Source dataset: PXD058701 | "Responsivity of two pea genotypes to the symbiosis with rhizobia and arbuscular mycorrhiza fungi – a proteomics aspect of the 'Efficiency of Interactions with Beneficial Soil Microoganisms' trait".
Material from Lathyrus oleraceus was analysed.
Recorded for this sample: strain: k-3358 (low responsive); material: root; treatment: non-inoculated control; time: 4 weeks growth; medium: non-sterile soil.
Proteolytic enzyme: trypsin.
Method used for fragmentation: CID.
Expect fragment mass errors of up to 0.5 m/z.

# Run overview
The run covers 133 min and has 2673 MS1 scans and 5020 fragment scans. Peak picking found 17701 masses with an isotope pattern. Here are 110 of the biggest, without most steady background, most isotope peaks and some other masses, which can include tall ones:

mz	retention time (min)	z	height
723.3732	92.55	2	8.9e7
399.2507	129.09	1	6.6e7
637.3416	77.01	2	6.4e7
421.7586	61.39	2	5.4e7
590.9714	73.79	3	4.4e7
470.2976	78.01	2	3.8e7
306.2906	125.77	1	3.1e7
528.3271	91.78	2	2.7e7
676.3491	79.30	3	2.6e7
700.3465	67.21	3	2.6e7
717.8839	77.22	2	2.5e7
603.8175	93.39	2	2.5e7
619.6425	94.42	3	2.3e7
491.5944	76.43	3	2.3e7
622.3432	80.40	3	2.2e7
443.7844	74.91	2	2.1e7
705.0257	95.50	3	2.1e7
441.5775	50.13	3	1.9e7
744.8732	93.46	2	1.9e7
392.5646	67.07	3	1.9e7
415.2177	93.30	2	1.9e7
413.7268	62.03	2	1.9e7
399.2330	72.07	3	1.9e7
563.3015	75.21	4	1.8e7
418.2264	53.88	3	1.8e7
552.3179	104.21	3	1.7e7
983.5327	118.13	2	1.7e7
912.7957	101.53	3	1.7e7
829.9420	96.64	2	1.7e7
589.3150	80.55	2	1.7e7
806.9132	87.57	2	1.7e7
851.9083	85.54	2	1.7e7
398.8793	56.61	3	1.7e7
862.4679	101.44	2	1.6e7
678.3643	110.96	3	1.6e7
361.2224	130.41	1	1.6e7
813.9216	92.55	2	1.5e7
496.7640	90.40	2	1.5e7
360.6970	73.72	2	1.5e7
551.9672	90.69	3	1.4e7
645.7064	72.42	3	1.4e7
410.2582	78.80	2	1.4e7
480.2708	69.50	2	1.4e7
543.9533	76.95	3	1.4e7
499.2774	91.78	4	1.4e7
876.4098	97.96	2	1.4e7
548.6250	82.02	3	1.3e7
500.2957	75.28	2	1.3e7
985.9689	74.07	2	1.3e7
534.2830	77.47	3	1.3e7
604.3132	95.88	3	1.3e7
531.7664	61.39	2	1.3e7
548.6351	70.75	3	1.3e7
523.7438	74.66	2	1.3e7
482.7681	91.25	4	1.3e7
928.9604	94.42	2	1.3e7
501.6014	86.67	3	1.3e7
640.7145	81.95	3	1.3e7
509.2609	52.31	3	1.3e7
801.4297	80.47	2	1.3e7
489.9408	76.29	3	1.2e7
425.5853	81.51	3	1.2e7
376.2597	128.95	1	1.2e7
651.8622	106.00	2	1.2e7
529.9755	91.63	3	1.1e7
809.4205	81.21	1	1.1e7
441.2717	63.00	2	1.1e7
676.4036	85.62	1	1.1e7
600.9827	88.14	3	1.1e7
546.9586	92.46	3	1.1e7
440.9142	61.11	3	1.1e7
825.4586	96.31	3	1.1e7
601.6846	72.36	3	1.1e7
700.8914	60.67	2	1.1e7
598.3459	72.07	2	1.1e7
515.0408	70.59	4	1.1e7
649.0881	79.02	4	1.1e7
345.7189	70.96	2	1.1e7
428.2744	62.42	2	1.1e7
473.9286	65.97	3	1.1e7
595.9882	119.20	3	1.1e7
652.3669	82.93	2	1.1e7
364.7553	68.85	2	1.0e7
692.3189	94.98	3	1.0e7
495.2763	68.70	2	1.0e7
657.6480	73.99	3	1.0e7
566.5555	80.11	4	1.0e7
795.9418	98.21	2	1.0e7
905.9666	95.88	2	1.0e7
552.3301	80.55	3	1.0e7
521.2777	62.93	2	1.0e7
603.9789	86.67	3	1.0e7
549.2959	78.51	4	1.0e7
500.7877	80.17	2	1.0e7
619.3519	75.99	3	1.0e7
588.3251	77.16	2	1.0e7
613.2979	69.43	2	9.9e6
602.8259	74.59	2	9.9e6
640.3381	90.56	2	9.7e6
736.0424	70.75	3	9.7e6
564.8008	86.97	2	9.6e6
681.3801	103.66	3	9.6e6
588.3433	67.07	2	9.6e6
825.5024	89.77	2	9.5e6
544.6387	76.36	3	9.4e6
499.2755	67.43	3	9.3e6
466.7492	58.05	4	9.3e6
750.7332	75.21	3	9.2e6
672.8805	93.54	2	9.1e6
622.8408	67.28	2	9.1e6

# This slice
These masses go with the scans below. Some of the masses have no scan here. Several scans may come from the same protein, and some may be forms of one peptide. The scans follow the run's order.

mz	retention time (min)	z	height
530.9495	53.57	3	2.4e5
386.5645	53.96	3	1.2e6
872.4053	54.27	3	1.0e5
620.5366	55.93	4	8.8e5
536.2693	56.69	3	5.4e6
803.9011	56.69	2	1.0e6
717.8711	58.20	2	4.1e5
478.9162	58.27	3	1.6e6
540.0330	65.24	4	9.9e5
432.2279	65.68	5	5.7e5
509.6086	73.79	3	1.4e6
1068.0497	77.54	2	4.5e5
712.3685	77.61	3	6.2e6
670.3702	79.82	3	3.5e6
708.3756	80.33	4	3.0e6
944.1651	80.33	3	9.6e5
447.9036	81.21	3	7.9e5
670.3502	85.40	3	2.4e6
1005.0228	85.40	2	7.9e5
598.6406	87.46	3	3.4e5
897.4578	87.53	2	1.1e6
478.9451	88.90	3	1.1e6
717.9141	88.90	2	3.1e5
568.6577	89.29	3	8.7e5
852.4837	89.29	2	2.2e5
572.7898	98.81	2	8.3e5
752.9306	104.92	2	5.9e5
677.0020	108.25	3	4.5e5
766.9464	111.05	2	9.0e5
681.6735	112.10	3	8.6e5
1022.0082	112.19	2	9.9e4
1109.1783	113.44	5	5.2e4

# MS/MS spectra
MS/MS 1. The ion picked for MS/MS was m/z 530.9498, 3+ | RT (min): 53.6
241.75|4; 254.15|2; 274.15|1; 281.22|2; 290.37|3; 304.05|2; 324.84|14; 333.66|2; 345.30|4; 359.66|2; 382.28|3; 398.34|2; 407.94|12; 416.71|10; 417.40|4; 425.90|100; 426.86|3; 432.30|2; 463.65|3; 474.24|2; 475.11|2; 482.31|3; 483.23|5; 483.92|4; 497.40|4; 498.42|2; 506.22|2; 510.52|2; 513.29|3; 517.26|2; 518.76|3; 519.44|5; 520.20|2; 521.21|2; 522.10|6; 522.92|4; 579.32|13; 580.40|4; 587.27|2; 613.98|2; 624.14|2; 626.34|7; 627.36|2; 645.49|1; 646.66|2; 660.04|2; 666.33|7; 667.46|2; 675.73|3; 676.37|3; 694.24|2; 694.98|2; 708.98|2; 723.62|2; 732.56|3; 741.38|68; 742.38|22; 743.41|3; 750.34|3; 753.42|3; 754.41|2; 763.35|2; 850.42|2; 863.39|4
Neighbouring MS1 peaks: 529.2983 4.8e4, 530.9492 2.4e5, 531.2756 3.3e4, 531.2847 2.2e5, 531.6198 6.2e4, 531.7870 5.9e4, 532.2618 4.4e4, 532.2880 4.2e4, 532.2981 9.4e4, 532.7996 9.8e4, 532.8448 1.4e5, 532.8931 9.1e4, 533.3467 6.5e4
Putative peptide: RGLAVEDPSSPHGLR
Match confidence: 0.99
Also possible: none found
From: Lipoxygenase (KIW84_045813, A0A9D5ASA5)
Identified fragments:
324.84: y6-H2O++
345.30: y3
425.90: y8++
482.31: y4
483.23: y9++
497.40: b5
579.32: y5
580.40: y5 isotope
626.34: b6
627.36: b6 isotope
666.33: y6
667.46: y6 isotope
741.38: b7
742.38: b7 isotope
753.42: y7
754.41: y7 isotope
850.42: y8

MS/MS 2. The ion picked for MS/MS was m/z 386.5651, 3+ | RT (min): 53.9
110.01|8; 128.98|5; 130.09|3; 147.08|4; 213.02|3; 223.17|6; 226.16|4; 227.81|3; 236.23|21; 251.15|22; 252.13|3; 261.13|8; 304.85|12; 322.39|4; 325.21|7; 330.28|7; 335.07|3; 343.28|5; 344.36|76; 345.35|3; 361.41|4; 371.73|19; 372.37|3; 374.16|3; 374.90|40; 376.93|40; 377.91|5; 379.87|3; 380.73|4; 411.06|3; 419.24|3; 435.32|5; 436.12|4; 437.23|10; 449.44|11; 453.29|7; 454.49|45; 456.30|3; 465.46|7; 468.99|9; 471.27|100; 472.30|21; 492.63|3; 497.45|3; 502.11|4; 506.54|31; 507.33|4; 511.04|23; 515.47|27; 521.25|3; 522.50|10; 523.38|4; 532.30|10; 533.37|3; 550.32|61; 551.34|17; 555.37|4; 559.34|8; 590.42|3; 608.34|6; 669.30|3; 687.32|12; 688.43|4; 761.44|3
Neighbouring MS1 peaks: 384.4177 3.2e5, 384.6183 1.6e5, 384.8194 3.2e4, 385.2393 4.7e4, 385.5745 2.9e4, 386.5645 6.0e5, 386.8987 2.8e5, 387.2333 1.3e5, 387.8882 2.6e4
Putative peptide: HLSVLHPINK
Match confidence: 0.99
Also possible: none found
From: Lipoxygenase (KIW84_045813, A0A9D5ASA5)
Identified fragments:
110.01: H immonium
147.08: y1
223.17: a2
236.23: y4++
251.15: b2
261.13: y2
304.85: y5++
344.36: b6++
374.16: y3
419.24: b4-H2O
437.23: b4
449.44: b8++
453.29: y4-H2O
454.49: y8++
471.27: y4
472.30: y4 isotope
506.54: b9++
511.04: y9++
532.30: b5-H2O
533.37: b5-H2O isotope
550.32: b5
551.34: b5 isotope
608.34: y5
687.32: b6
688.43: b6 isotope

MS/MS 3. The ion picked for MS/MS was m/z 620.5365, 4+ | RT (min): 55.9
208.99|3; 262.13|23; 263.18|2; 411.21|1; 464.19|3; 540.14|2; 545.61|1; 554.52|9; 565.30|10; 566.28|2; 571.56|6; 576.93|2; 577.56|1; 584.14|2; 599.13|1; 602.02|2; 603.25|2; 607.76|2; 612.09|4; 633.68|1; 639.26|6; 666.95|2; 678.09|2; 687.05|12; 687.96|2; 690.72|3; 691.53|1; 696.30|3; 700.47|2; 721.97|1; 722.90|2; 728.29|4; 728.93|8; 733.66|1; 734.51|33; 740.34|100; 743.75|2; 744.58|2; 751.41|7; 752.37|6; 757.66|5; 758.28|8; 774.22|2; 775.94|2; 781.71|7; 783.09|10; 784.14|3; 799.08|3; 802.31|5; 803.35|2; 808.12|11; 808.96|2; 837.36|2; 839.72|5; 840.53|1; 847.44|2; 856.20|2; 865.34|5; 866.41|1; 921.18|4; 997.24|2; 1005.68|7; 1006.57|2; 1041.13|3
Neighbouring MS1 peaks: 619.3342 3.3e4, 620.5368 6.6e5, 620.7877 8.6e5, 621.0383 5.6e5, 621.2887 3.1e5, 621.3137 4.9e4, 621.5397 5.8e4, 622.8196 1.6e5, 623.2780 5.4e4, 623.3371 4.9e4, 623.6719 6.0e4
Putative peptide: HASDEVYLGERDNKNWTSDSR
Match confidence: 0.99
Also possible: none found
From: Lipoxygenase (KIW84_045813, A0A9D5ASA5)
Identified fragments:
208.99: b2
262.13: y2
464.19: y4
554.52: y9++ or y14-NH3+++
565.30: y5
566.28: y5 isotope
639.26: b6
687.05: b12++
740.34: b19+++
751.41: y6
783.09: y13++
802.31: b7
803.35: b7 isotope
808.12: b14++
865.34: y7
866.41: y7 isotope

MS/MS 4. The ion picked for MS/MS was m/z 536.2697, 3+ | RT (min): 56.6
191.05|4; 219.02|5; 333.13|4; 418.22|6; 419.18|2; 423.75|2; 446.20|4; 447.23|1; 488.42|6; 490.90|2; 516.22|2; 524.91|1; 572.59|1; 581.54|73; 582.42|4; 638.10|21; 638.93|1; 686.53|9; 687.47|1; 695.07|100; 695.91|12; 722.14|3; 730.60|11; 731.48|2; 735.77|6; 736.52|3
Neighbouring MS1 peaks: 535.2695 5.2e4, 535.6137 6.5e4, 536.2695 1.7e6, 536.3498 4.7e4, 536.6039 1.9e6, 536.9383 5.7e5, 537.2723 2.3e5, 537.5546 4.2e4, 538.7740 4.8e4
Putative peptide: FANISVENTEGNRR
Match confidence: 0.90
Also possible: none found
From: Fructose-bisphosphate aldolase (KIW84_062169, A0A9D4W6D8)
Identified fragments:
191.05: a2
219.02: b2
333.13: b3
418.22: a4
423.75: y7++
446.20: b4
447.23: b4 isotope
488.42: y8++
581.54: y10++
638.10: y11++
695.07: y12++
730.60: y13++

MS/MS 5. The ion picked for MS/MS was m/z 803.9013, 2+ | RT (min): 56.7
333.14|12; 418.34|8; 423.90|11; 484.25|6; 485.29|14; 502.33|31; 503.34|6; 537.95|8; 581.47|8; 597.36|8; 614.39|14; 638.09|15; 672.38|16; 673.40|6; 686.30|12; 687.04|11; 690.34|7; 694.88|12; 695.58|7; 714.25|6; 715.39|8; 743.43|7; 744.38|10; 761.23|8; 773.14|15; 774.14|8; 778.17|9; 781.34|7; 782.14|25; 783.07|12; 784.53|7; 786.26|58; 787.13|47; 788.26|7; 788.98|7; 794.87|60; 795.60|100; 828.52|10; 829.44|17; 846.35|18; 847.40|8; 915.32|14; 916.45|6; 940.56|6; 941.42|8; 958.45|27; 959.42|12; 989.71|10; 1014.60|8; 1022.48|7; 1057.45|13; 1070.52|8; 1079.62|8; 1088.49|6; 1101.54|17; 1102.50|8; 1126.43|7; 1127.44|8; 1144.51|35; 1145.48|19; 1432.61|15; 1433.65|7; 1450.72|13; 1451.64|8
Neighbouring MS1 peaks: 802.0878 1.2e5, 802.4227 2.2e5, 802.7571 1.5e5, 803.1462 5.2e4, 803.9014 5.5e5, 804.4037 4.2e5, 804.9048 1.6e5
Same neutral mass as scan 4, at another charge and at about the same time. Recurring here: scan 4's b3, y7++, y10++, y11++ and y12++.
Putative peptide: FANISVENTEGNRR
Match confidence: 0.99
Also possible: none found
From: Fructose-bisphosphate aldolase (KIW84_062169, A0A9D4W6D8)
Identified fragments:
333.14: b3
418.34: a4
423.90: y7++
484.25: y4-H2O
485.29: y4-NH3
502.33: y4
503.34: y4 isotope
537.95: y9++
581.47: y10++
614.39: b6-H2O
638.09: y11++
694.88: y12++
714.25: y6-H2O
715.39: y6-NH3
743.43: b7-H2O
744.38: b7-NH3
761.23: b7
794.87: precursor-H2O++
829.44: y7-NH3
846.35: y7
847.40: y7 isotope
958.45: b9-H2O or y8-NH3
1057.45: y9-NH3
1088.49: b10-NH3
1144.51: b11-H2O or y10-NH3
1432.61: b13
1433.65: b13 isotope

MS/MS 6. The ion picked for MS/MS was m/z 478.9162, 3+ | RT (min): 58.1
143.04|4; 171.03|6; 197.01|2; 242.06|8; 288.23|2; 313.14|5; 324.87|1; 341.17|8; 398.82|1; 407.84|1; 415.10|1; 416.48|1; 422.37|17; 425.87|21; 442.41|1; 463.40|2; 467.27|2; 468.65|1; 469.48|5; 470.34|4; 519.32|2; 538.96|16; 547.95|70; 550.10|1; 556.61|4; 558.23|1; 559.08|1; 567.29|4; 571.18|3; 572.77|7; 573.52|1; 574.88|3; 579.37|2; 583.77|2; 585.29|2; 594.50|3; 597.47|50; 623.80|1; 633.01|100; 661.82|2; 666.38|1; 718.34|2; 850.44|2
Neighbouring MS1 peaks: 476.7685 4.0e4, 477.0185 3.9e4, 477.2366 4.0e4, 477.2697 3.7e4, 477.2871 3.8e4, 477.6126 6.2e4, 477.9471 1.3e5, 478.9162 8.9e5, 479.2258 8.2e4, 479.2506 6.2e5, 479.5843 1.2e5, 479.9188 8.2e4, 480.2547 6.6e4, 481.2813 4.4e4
Relative to scan 1, the neutral mass is about 156.10 Da lighter. Recurring here: scan 1's y5 and y8++. Moved by the same mass: that scan's b5 to 341.17 (b4 here), b7 to 585.29 (b6 here).
Putative peptide: GLAVEDPSSPHGLR
Match confidence: 0.99
Also possible: none found
From: Lipoxygenase (KIW84_045813, A0A9D5ASA5)
Identified fragments:
143.04: a2
171.03: b2
242.06: b3
288.23: y2
341.17: b4
422.37: y12+++
425.87: y8++
538.96: y10-H2O++
547.95: y10++
567.29: b6-H2O
579.37: y5
585.29: b6
597.47: y11++
633.01: y12++

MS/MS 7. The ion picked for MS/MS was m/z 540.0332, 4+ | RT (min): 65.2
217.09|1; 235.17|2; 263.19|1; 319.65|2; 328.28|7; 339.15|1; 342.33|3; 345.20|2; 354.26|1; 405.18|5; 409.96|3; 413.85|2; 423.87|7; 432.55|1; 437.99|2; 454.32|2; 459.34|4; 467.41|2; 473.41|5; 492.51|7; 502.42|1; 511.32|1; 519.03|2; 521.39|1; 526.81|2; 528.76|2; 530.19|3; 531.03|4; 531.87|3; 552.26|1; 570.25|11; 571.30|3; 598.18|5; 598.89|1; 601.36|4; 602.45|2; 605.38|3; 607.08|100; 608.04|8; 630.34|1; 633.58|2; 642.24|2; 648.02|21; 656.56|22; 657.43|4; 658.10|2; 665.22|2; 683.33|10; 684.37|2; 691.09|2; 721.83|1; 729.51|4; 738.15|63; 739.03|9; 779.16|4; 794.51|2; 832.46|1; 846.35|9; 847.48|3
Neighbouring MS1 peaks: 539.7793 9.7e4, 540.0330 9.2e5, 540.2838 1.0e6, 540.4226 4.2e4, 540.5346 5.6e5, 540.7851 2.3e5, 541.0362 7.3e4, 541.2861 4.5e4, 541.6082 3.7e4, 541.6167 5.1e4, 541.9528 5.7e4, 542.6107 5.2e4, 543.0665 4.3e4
Putative peptide: SEKPGAIYVPRDENFGHLK
Match confidence: 0.50
Also possible: SEKPGALYVPRDENFGHLK (prob. 0.50)
Leucine and isoleucine cannot be told apart here.
From: Lipoxygenase (KIW84_045813, A0A9D5ASA5)
Identified fragments (top candidate):
345.20: b3
473.41: b9++
570.25: b6
571.30: b6 isotope
601.36: y5
602.45: y5 isotope
607.08: y10++
656.56: y11++
683.33: b7
684.37: b7 isotope
738.15: y12++
779.16: b14++
846.35: b8
847.48: b8 isotope

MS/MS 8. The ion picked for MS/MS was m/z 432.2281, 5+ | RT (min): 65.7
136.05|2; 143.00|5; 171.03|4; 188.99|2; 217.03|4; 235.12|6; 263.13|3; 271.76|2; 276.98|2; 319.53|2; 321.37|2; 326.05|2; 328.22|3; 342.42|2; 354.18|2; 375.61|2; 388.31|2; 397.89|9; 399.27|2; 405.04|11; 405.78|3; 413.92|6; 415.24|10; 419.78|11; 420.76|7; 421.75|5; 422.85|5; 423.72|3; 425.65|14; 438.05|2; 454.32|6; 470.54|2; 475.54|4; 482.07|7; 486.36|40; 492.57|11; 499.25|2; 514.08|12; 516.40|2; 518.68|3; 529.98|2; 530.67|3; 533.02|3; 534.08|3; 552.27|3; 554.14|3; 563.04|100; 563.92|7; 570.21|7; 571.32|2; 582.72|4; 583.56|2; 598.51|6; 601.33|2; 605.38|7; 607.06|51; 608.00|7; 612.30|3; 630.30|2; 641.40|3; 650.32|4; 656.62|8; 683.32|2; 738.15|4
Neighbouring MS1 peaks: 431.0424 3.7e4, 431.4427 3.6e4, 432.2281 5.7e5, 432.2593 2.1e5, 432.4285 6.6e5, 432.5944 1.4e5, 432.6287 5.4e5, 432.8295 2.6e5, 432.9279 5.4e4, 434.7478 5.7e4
Putative peptide: SEKPGAIYVPRDENFGHLK
Match confidence: 0.50
Also possible: SEKPGALYVPRDENFGHLK (prob. 0.50)
Leucine and isoleucine cannot be told apart here.
From: Lipoxygenase (KIW84_045813, A0A9D5ASA5)
Identified fragments (top candidate):
217.03: b2
405.04: y10+++
454.32: y4
486.36: y12-H2O+++
492.57: y12+++
499.25: b5
570.21: b6
571.32: b6 isotope
601.33: y5
607.06: y10++
683.32: b7

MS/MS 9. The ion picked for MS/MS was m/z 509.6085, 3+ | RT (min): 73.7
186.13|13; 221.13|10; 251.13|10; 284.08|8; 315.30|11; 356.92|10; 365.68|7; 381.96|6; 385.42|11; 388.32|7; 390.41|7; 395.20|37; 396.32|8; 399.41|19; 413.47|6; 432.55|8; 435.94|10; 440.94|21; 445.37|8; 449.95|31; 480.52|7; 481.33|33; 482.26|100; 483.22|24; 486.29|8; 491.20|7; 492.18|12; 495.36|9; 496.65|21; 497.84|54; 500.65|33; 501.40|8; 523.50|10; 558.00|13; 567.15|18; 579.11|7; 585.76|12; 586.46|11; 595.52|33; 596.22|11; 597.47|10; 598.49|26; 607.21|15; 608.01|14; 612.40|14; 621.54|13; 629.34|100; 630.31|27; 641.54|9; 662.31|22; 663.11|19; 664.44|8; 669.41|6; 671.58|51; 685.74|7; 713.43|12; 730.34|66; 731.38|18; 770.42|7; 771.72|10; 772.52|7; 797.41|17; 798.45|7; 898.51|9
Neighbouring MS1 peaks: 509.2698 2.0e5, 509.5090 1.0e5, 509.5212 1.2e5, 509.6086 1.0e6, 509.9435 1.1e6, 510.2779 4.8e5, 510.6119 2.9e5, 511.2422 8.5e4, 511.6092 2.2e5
Putative peptide: GKKPWSLTFSYGR
Match confidence: 0.99
Also possible: none found
From: Fructose-bisphosphate aldolase (KIW84_062169, A0A9D4W6D8)
Identified fragments:
186.13: b2
315.30: y5++
365.68: y6++
390.41: b7-H2O++
395.20: y3
396.32: y3 isotope
399.41: b7++
440.94: b8-H2O++
449.95: b8++
482.26: y4
483.22: y4 isotope
523.50: b9++
558.00: b10-H2O++
567.15: b10++
607.21: y10++
629.34: y5
630.31: y5 isotope
671.58: y11++
730.34: y6
731.38: y6 isotope
797.41: b7
798.45: b7 isotope
898.51: b8

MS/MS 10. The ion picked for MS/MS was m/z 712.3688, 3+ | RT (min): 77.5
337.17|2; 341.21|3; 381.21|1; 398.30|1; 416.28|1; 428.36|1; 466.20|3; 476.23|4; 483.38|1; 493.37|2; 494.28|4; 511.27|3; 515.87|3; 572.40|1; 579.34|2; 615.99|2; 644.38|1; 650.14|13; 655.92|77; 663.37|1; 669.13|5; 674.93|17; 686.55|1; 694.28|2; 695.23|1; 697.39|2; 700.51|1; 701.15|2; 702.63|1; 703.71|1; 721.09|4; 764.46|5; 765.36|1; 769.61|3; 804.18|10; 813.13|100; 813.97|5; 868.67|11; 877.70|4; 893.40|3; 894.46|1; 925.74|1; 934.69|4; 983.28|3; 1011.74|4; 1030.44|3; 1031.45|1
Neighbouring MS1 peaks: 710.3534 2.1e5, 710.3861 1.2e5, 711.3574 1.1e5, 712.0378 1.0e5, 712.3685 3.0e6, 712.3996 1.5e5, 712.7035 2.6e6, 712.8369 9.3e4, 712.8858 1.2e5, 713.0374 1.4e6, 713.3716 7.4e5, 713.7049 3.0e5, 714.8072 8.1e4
Putative peptide: IGPNEPSPLSIHENAYGLAR
Match confidence: 0.99
Also possible: none found
From: Fructose-bisphosphate aldolase (KIW84_062169, A0A9D4W6D8)
Identified fragments:
341.21: y3-H2O
494.28: b5-NH3
511.27: b5
515.87: y9++
579.34: y5
615.99: y11++
650.14: y6
655.92: y18+++
674.93: y19+++
721.09: y13++
804.18: y15-H2O++ or y15-NH3++
813.13: y15++
868.67: y16-H2O++
877.70: y16++
893.40: y8
894.46: y8 isotope
934.69: y17++
983.28: y18++
1011.74: y19++
1030.44: y9
1031.45: y9 isotope

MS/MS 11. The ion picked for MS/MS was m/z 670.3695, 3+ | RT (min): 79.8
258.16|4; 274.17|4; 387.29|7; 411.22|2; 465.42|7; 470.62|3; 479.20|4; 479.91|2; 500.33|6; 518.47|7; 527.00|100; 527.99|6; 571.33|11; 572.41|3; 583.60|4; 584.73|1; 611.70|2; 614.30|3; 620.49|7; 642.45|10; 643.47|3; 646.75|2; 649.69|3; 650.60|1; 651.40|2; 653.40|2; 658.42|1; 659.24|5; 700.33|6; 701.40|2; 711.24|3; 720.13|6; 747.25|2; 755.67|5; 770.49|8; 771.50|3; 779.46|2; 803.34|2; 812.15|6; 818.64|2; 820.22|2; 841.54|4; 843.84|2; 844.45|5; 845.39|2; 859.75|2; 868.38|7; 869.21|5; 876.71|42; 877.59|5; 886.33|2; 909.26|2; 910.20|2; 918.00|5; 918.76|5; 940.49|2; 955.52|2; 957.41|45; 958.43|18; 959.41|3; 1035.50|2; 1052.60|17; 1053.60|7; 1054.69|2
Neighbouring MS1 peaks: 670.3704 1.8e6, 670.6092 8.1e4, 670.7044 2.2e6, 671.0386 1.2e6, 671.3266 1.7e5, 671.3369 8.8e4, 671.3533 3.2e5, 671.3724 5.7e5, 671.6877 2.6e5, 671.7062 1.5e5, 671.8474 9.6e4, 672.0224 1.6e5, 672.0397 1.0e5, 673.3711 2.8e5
Putative peptide: AWGGKTENIPNAQAALLVR
Match confidence: 0.99
Also possible: none found
From: Fructose-bisphosphate aldolase (KIW84_062169, A0A9D4W6D8)
Identified fragments:
258.16: b2
274.17: y2
387.29: y3
479.20: b9++
527.00: y10++
571.33: y5
572.41: y5 isotope
583.60: y11++
620.49: b12++
642.45: y6
643.47: y6 isotope
770.49: y7
771.50: y7 isotope
841.54: y8
844.45: b8
845.39: b8 isotope
876.71: y17++
918.00: b18++
955.52: y9
957.41: b9
958.43: b9 isotope
1052.60: y10
1053.60: y10 isotope

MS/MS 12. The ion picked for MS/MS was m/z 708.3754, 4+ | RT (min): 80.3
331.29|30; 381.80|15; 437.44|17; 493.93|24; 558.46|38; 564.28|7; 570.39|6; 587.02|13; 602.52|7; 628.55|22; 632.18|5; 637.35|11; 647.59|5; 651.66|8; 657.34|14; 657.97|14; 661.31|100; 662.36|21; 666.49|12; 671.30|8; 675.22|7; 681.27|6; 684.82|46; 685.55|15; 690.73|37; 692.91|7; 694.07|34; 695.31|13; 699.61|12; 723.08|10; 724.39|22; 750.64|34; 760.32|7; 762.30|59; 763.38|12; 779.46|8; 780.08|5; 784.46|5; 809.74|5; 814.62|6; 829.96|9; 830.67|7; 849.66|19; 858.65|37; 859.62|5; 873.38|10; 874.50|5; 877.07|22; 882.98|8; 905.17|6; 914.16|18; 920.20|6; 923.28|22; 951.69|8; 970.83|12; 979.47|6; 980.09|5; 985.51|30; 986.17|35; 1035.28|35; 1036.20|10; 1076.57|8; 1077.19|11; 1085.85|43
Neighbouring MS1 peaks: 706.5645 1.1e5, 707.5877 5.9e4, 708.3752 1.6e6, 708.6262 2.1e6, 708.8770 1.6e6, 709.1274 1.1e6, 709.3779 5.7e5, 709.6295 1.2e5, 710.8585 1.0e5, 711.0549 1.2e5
Putative peptide: ALSDHHVLLEGTLLKPNMVTPGSDSAK
Match confidence: 0.99
Also possible: none found
From: Fructose-bisphosphate aldolase (KIW84_062169, A0A9D4W6D8)
Identified fragments:
331.29: b6++ or y7++
381.80: y8++
437.44: b8++
493.93: b9++
558.46: b10++
564.28: y6
587.02: b11++
602.52: y12++
637.35: b12++
657.34: y13-H2O++ or b18+++
661.31: y7 or b6
666.49: y13++
690.73: b19+++
694.07: b13++
723.08: y14++
724.39: y21+++ or b20+++
750.64: b14++
760.32: b7
762.30: y8
763.38: y8 isotope
779.46: y15++
814.62: b15++
829.96: y16++
858.65: y17++
873.38: b8
874.50: b8 isotope
882.98: y25+++
920.20: b17++
923.28: y18++
979.47: y19++
985.51: b18++
1035.28: b19++
1076.57: b20-H2O++ or y21-H2O++
1085.85: y21++ or b20++

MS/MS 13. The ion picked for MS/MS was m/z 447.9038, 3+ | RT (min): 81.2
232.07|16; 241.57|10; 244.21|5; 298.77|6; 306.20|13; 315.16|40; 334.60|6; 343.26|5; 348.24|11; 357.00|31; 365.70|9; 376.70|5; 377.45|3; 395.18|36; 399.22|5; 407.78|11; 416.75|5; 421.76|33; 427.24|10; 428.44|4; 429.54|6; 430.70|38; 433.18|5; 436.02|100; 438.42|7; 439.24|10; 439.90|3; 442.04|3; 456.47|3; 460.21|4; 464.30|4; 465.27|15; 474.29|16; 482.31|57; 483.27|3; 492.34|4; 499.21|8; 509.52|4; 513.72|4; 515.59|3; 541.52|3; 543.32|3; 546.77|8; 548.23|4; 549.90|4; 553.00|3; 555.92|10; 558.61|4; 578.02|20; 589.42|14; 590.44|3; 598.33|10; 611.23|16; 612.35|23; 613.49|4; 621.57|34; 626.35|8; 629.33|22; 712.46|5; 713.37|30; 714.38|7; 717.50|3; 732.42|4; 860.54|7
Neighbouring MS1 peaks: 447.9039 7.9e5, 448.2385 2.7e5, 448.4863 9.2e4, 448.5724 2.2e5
Relative to scan 9, the neutral mass is about 185.11 Da lighter. The peaks in common include scan 9's y3, y4, y5, y5++ and y6++. Moved by the same mass, divided by the ion's charge: scan 9's b7 to 612.35 (b5 here), b8 to 713.37 (b6 here), b9++ to 430.70 (b7++ here), b10++ to 474.29 (b8++ here).
Putative peptide: KPWSLTFSYGR
Match confidence: 0.99
Also possible: none found
From: Fructose-bisphosphate aldolase (KIW84_062169, A0A9D4W6D8)
Identified fragments:
232.07: y2
315.16: y5++
348.24: b6-H2O++
365.70: y6++
395.18: y3
430.70: b7++
465.27: b8-H2O++ or y4-NH3
474.29: b8++
482.31: y4
483.27: y4 isotope
499.21: b4
555.92: b9++
598.33: y10-H2O++
612.35: b5
613.49: b5 isotope
629.33: y5
713.37: b6
714.38: b6 isotope
860.54: b7

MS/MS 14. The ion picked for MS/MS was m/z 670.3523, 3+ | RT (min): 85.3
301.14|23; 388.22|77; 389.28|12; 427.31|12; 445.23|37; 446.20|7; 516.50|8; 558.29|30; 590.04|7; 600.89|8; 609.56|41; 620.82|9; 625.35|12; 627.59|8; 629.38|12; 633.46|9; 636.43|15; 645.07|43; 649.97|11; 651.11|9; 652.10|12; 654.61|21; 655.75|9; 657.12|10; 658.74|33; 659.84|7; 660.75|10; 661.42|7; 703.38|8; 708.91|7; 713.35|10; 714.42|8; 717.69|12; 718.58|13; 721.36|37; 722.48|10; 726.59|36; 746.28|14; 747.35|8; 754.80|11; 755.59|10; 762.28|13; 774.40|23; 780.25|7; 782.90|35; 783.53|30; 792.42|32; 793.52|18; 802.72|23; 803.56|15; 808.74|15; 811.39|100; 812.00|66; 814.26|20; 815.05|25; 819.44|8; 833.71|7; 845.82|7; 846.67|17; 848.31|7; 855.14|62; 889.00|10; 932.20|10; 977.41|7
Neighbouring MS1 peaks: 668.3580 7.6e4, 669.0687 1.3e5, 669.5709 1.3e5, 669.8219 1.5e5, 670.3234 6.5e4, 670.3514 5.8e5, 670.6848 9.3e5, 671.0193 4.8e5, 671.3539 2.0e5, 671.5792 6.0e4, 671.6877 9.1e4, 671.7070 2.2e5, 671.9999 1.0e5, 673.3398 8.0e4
Putative peptide: SKFQDELIANAAYIGSPGK
Match confidence: 0.99
Also possible: none found
From: Fructose-bisphosphate aldolase (KIW84_062169, A0A9D4W6D8)
Identified fragments:
301.14: y3
388.22: y4
389.28: y4 isotope
445.23: y5
446.20: y5 isotope
558.29: y6
609.56: b11++
645.07: b12++
703.38: y7-H2O
721.36: y7
722.48: y7 isotope
726.59: b13++
782.90: b14++
792.42: y8
793.52: y8 isotope
811.39: b15++
845.82: b16-H2O++
848.31: b7
855.14: b16++
932.20: b18++
977.41: y10

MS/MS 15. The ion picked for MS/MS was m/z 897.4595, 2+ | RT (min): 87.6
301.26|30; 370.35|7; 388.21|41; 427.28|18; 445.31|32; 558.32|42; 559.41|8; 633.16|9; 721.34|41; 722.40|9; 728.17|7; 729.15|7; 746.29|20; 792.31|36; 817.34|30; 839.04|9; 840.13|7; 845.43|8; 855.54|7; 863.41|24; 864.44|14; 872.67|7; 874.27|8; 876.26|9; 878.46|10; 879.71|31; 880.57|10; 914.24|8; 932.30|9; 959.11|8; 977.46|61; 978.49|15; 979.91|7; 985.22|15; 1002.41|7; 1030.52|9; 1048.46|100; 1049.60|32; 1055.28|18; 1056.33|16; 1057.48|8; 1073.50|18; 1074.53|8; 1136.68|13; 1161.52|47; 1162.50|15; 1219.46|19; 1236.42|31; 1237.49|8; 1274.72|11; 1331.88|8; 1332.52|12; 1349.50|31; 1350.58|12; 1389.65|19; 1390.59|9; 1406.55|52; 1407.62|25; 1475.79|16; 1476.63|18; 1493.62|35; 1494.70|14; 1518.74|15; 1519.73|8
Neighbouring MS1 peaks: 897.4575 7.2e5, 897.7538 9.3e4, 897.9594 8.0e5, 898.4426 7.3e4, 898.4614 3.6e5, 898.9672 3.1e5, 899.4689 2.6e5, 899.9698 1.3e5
Relative to scan 14, the neutral mass is about 215.13 Da lighter. Shared peaks include scan 14's y3, y4, y5, y6, y7, y8 and y10. Shifted by that mass: that scan's b7 to 633.16 (b5 here).
Putative peptide: FQDELIANAAYIGSPGK
Match confidence: 0.99
Also possible: none found
From: Fructose-bisphosphate aldolase (KIW84_062169, A0A9D4W6D8)
Identified fragments:
301.26: y3
388.21: y4
445.31: y5
558.32: y6
559.41: y6 isotope
633.16: b5
721.34: y7
722.40: y7 isotope
728.17: b6-H2O
729.15: b6-NH3
746.29: b6
792.31: y8
817.34: b7
845.43: y9-H2O
863.41: y9
864.44: y9 isotope
977.46: y10
978.49: y10 isotope
1002.41: b9
1030.52: y11-H2O
1048.46: y11
1049.60: y11 isotope
1073.50: b10
1074.53: b10 isotope
1161.52: y12
1162.50: y12 isotope
1219.46: b11-NH3
1236.42: b11
1237.49: b11 isotope
1274.72: y13
1332.52: b12-NH3
1349.50: b12
1350.58: b12 isotope
1389.65: b13-NH3
1390.59: b13-NH3 isotope
1406.55: b13
1407.62: b13 isotope
1476.63: b14-NH3
1493.62: b14
1494.70: b14 isotope
1518.74: y15
1519.73: y15 isotope

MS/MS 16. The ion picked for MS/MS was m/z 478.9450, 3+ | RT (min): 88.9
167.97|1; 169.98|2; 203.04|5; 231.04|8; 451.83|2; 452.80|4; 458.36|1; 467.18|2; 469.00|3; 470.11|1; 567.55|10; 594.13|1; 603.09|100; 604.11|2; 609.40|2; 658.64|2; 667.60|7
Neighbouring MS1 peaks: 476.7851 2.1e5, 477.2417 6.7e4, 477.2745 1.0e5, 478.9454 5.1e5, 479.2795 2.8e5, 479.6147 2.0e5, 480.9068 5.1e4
Putative peptide: TEAGVLFTEVLKK
Match confidence: 0.90
Also possible: none found
From: Fructose-bisphosphate aldolase (KIW84_062169, A0A9D4W6D8)
Identified fragments:
203.04: a2
231.04: b2
567.55: y10++
603.09: y11++
667.60: y12++

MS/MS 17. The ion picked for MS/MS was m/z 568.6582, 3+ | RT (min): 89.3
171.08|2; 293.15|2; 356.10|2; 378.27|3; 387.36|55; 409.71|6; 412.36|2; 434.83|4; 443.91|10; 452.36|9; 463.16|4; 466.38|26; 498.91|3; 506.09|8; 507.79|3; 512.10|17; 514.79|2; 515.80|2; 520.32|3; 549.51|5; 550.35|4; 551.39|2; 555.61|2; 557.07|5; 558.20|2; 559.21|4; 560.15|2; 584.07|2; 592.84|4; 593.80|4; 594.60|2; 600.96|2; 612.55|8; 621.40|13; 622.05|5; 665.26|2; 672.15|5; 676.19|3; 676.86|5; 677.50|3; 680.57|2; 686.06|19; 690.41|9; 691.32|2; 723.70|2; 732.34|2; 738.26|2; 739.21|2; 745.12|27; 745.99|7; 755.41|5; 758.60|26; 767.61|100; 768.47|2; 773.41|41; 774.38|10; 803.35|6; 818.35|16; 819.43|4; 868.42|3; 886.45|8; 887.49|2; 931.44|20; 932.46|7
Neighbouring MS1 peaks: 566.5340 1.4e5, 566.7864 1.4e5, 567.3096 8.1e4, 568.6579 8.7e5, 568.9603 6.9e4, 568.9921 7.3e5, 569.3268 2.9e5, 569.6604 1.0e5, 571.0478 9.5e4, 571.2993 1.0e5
Putative peptide: GLYEGGIKLPTDIISK
Match confidence: 0.99
Also possible: none found
From: Lipoxygenase (KIW84_045813, A0A9D5ASA5)
Identified fragments:
171.08: b2
387.36: y7++
409.71: b8++
443.91: y8++
463.16: b4
466.38: b9++
507.79: y9++
512.10: y14+++
520.32: b5
559.21: b6-H2O
560.15: b6-H2O isotope
592.84: y11++
621.40: y12++
686.06: y13++
690.41: b7
691.32: b7 isotope
755.41: y7-H2O
758.60: y14-H2O++
767.61: y14++
773.41: y7
774.38: y7 isotope
818.35: b8
819.43: b8 isotope
868.42: y8-H2O
886.45: y8
887.49: y8 isotope
931.44: b9
932.46: b9 isotope

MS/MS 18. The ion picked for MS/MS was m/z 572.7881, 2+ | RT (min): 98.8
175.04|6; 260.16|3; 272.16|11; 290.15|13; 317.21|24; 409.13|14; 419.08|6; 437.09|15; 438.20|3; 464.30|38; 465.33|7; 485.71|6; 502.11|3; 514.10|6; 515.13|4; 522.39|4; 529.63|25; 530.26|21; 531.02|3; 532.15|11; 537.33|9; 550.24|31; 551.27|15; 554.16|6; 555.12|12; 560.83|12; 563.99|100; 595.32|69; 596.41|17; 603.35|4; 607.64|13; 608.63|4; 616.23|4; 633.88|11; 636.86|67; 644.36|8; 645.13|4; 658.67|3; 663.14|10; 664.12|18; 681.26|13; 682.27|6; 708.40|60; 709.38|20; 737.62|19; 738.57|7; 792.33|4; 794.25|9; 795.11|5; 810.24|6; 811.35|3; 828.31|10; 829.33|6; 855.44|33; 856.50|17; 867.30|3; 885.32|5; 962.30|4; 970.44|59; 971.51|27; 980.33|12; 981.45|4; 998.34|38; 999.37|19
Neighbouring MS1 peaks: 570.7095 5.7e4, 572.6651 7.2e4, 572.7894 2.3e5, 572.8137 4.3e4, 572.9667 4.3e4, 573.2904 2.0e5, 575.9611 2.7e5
Putative peptide: SSDFLMFGIK
Match confidence: 0.99
Also possible: none found
From: Lipoxygenase (KIW84_045813, A0A9D5ASA5)
Identified fragments:
175.04: b2
260.16: y2
272.16: b3-H2O
290.15: b3
317.21: y3
409.13: a4
419.08: b4-H2O
437.09: b4
438.20: b4 isotope
464.30: y4
465.33: y4 isotope
485.71: y8++
532.15: b5-H2O
550.24: b5
551.27: b5 isotope
563.99: precursor-H2O++
595.32: y5
596.41: y5 isotope
681.26: b6
682.27: b6 isotope
708.40: y6
709.38: y6 isotope
828.31: b7
829.33: b7 isotope
855.44: y7
856.50: y7 isotope
867.30: b8-H2O
885.32: b8
970.44: y8
971.51: y8 isotope
998.34: b9
999.37: b9 isotope

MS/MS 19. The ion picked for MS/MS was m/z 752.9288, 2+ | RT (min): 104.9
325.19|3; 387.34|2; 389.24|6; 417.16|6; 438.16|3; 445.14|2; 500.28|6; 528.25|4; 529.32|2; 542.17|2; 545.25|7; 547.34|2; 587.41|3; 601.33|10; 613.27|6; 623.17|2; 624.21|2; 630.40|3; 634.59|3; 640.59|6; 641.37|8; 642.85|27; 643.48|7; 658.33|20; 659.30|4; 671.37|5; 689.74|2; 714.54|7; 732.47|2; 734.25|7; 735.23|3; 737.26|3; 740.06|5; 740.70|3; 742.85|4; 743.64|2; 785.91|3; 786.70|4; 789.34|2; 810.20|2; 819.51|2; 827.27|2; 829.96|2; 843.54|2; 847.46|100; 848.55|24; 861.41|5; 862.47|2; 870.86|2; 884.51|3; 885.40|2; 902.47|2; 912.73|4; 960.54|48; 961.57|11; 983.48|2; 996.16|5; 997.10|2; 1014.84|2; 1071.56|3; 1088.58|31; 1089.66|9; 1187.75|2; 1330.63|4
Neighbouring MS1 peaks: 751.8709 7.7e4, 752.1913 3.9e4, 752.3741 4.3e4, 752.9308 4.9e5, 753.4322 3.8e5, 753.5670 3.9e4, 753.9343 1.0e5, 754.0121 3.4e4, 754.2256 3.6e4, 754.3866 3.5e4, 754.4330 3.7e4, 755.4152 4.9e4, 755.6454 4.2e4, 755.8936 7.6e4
Putative peptide: YGPVQLPYSLLVR
Match confidence: 0.99
Also possible: none found
From: a variant or close relative of Lipoxygenase (KIW84_045813, A0A9D5ASA5)
Identified fragments:
387.34: y3
389.24: a4
417.16: b4
500.28: y4
528.25: b5-NH3
529.32: b5-NH3 isotope
545.25: b5
587.41: y5
641.37: b6-NH3
642.85: y11++
658.33: b6
659.30: b6 isotope
671.37: y12++
732.47: y6-H2O
847.46: y7
848.55: y7 isotope
960.54: y8
961.57: y8 isotope
1071.56: y9-NH3
1088.58: y9
1089.66: y9 isotope
1187.75: y10
1330.63: b12

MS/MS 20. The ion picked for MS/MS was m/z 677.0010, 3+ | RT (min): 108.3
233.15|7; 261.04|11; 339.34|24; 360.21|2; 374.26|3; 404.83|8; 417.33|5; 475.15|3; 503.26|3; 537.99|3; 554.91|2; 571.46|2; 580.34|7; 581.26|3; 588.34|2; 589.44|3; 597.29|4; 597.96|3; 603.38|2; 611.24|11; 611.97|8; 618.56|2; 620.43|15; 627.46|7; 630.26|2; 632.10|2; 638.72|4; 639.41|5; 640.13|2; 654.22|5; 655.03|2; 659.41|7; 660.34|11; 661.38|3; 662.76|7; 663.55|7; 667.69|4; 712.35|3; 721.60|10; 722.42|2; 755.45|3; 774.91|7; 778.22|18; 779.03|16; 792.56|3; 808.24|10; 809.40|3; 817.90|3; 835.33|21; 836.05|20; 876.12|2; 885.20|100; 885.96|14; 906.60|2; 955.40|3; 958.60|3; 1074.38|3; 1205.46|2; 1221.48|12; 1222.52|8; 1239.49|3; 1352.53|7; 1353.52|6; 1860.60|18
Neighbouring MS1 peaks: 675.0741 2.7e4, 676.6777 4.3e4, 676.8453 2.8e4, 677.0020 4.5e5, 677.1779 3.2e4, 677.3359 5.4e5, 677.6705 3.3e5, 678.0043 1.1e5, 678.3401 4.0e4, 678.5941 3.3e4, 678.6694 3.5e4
Putative peptide: LFVLDYHDAFMPYLER
Match confidence: 0.99
Also possible: none found
From: a variant or close relative of Lipoxygenase (KIW84_045813, A0A9D5ASA5)
Identified fragments:
233.15: a2
261.04: b2
339.34: y5++
360.21: b3
404.83: y6++
417.33: y3
537.99: b9++
580.34: y4
581.26: y4 isotope
588.34: b5
611.24: b10++
660.34: y5-NH3
661.38: y5-NH3 isotope
667.69: b11-H2O++
712.35: y11-H2O++
721.60: y11++
808.24: y6
809.40: y6 isotope
835.33: y13++
885.20: y14++
955.40: y7
958.60: y15++
1074.38: b9
1221.48: b10
1222.52: b10 isotope
1352.53: b11
1353.52: b11 isotope

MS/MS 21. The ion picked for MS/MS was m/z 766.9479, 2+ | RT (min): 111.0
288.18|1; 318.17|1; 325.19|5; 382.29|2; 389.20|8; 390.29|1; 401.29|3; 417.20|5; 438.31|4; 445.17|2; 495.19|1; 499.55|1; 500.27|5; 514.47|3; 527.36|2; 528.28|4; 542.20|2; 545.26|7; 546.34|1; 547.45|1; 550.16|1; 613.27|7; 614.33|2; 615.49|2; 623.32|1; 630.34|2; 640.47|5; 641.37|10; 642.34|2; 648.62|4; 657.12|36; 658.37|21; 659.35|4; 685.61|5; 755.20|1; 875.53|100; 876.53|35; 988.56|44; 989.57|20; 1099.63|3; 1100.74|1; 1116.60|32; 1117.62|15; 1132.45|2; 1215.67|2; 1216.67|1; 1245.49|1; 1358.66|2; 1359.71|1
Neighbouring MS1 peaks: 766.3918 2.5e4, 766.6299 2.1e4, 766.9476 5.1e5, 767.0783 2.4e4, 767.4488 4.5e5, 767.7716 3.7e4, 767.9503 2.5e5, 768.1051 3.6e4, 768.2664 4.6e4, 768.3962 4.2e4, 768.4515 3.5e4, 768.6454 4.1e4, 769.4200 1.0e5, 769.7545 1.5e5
Putative peptide: YGPVQLPYTLLLR
Match confidence: 0.99
Also possible: none found
From: Lipoxygenase (KIW84_045813, A0A9D5ASA5)
Identified fragments:
288.18: y2
318.17: b3
389.20: a4
401.29: y3
417.20: b4
438.31: y7++
514.47: y4
527.36: b5-H2O
528.28: b5-NH3
545.26: b5
546.34: b5 isotope
630.34: a6
640.47: b6-H2O
641.37: b6-NH3
642.34: b6-NH3 isotope
657.12: y11++
658.37: b6
659.35: b6 isotope
685.61: y12++
875.53: y7
876.53: y7 isotope
988.56: y8
989.57: y8 isotope
1099.63: y9-NH3
1100.74: y9-NH3 isotope
1116.60: y9
1117.62: y9 isotope
1132.45: b10
1215.67: y10
1216.67: y10 isotope
1358.66: b12
1359.71: b12 isotope

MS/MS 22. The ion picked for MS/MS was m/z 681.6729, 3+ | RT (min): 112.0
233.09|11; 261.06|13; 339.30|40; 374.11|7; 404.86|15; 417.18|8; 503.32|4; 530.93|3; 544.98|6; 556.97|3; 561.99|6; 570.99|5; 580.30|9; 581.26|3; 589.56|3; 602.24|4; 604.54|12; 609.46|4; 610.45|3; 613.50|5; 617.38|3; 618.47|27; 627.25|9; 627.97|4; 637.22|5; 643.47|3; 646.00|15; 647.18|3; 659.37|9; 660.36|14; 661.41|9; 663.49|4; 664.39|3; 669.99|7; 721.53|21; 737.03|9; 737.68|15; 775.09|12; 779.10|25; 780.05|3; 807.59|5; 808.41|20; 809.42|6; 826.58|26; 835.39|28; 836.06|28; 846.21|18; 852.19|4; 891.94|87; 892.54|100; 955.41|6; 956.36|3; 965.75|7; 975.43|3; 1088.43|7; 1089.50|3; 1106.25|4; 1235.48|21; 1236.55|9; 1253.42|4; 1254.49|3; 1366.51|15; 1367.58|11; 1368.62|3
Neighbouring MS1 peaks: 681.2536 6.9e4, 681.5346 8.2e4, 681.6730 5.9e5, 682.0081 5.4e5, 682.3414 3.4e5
Putative peptide: LFLLDYHDAFMPYLER
Match confidence: 0.99
Also possible: none found
From: Lipoxygenase (KIW84_045813, A0A9D5ASA5)
Identified fragments:
233.09: a2
261.06: b2
339.30: y5++
374.11: b3
404.86: y6++
417.18: y3
544.98: b9++
580.30: y4
581.26: y4 isotope
602.24: b5
618.47: b10++
659.37: y5-H2O
660.36: y5-NH3
721.53: y11++
779.10: y12++
808.41: y6
809.42: y6 isotope
826.58: y13-H2O++
835.39: y13++
891.94: y14++
955.41: y7
956.36: y7 isotope
1088.43: b9
1089.50: b9 isotope
1235.48: b10
1236.55: b10 isotope
1366.51: b11
1367.58: b11 isotope

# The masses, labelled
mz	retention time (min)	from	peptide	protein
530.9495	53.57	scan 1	RGLAVEDPSSPHGLR	Lipoxygenase (A0A9D5ASA5)
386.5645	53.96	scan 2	HLSVLHPINK	Lipoxygenase (A0A9D5ASA5)
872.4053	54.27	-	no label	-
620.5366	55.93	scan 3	HASDEVYLGERDNKNWTSDSR	Lipoxygenase (A0A9D5ASA5)
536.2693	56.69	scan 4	FANISVENTEGNRR	Fructose-bisphosphate aldolase (A0A9D4W6D8)
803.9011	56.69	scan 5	FANISVENTEGNRR	Fructose-bisphosphate aldolase (A0A9D4W6D8)
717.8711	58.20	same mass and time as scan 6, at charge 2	GLAVEDPSSPHGLR	Lipoxygenase (A0A9D5ASA5)
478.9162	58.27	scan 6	GLAVEDPSSPHGLR	Lipoxygenase (A0A9D5ASA5)
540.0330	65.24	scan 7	SEKPGAIYVPRDENFGHLK (I or L uncertain)	Lipoxygenase (A0A9D5ASA5)
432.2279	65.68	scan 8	SEKPGAIYVPRDENFGHLK (I or L uncertain)	Lipoxygenase (A0A9D5ASA5)
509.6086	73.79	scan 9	GKKPWSLTFSYGR	Fructose-bisphosphate aldolase (A0A9D4W6D8)
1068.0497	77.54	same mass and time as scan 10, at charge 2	IGPNEPSPLSIHENAYGLAR	Fructose-bisphosphate aldolase (A0A9D4W6D8)
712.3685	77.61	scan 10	IGPNEPSPLSIHENAYGLAR	Fructose-bisphosphate aldolase (A0A9D4W6D8)
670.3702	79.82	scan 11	AWGGKTENIPNAQAALLVR	Fructose-bisphosphate aldolase (A0A9D4W6D8)
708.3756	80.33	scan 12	ALSDHHVLLEGTLLKPNMVTPGSDSAK	Fructose-bisphosphate aldolase (A0A9D4W6D8)
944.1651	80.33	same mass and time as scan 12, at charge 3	ALSDHHVLLEGTLLKPNMVTPGSDSAK	Fructose-bisphosphate aldolase (A0A9D4W6D8)
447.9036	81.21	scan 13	KPWSLTFSYGR	Fructose-bisphosphate aldolase (A0A9D4W6D8)
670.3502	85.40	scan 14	SKFQDELIANAAYIGSPGK	Fructose-bisphosphate aldolase (A0A9D4W6D8)
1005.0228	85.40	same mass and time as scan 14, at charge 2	SKFQDELIANAAYIGSPGK	Fructose-bisphosphate aldolase (A0A9D4W6D8)
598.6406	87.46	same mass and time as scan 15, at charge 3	FQDELIANAAYIGSPGK	Fructose-bisphosphate aldolase (A0A9D4W6D8)
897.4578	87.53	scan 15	FQDELIANAAYIGSPGK	Fructose-bisphosphate aldolase (A0A9D4W6D8)
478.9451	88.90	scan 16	TEAGVLFTEVLKK	Fructose-bisphosphate aldolase (A0A9D4W6D8)
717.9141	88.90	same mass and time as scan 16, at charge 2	TEAGVLFTEVLKK	Fructose-bisphosphate aldolase (A0A9D4W6D8)
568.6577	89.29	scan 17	GLYEGGIKLPTDIISK	Lipoxygenase (A0A9D5ASA5)
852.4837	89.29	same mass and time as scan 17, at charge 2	GLYEGGIKLPTDIISK	Lipoxygenase (A0A9D5ASA5)
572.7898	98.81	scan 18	SSDFLMFGIK	Lipoxygenase (A0A9D5ASA5)
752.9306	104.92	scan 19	YGPVQLPYSLLVR	a variant or close relative of Lipoxygenase (A0A9D5ASA5)
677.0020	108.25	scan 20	LFVLDYHDAFMPYLER	a variant or close relative of Lipoxygenase (A0A9D5ASA5)
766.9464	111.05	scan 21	YGPVQLPYTLLLR	Lipoxygenase (A0A9D5ASA5)
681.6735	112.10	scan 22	LFLLDYHDAFMPYLER	Lipoxygenase (A0A9D5ASA5)
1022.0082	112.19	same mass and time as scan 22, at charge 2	LFLLDYHDAFMPYLER	Lipoxygenase (A0A9D5ASA5)
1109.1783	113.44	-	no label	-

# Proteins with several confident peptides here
- Scans 1, 2, 3, 6, 7, 8, 17, 18, 19, 20, 21 and 22: 11 peptides of Lipoxygenase (KIW84_045813, A0A9D5ASA5) or of its close relatives.
- Scans 4, 5, 9, 10, 11, 12, 13, 14, 15 and 16: 9 peptides of Fructose-bisphosphate aldolase (KIW84_062169, A0A9D4W6D8). These scans cover residues 42-60, 76-89, 119-131, 185-204, 247-273, 322-334 and 343-361 of its 394 residues.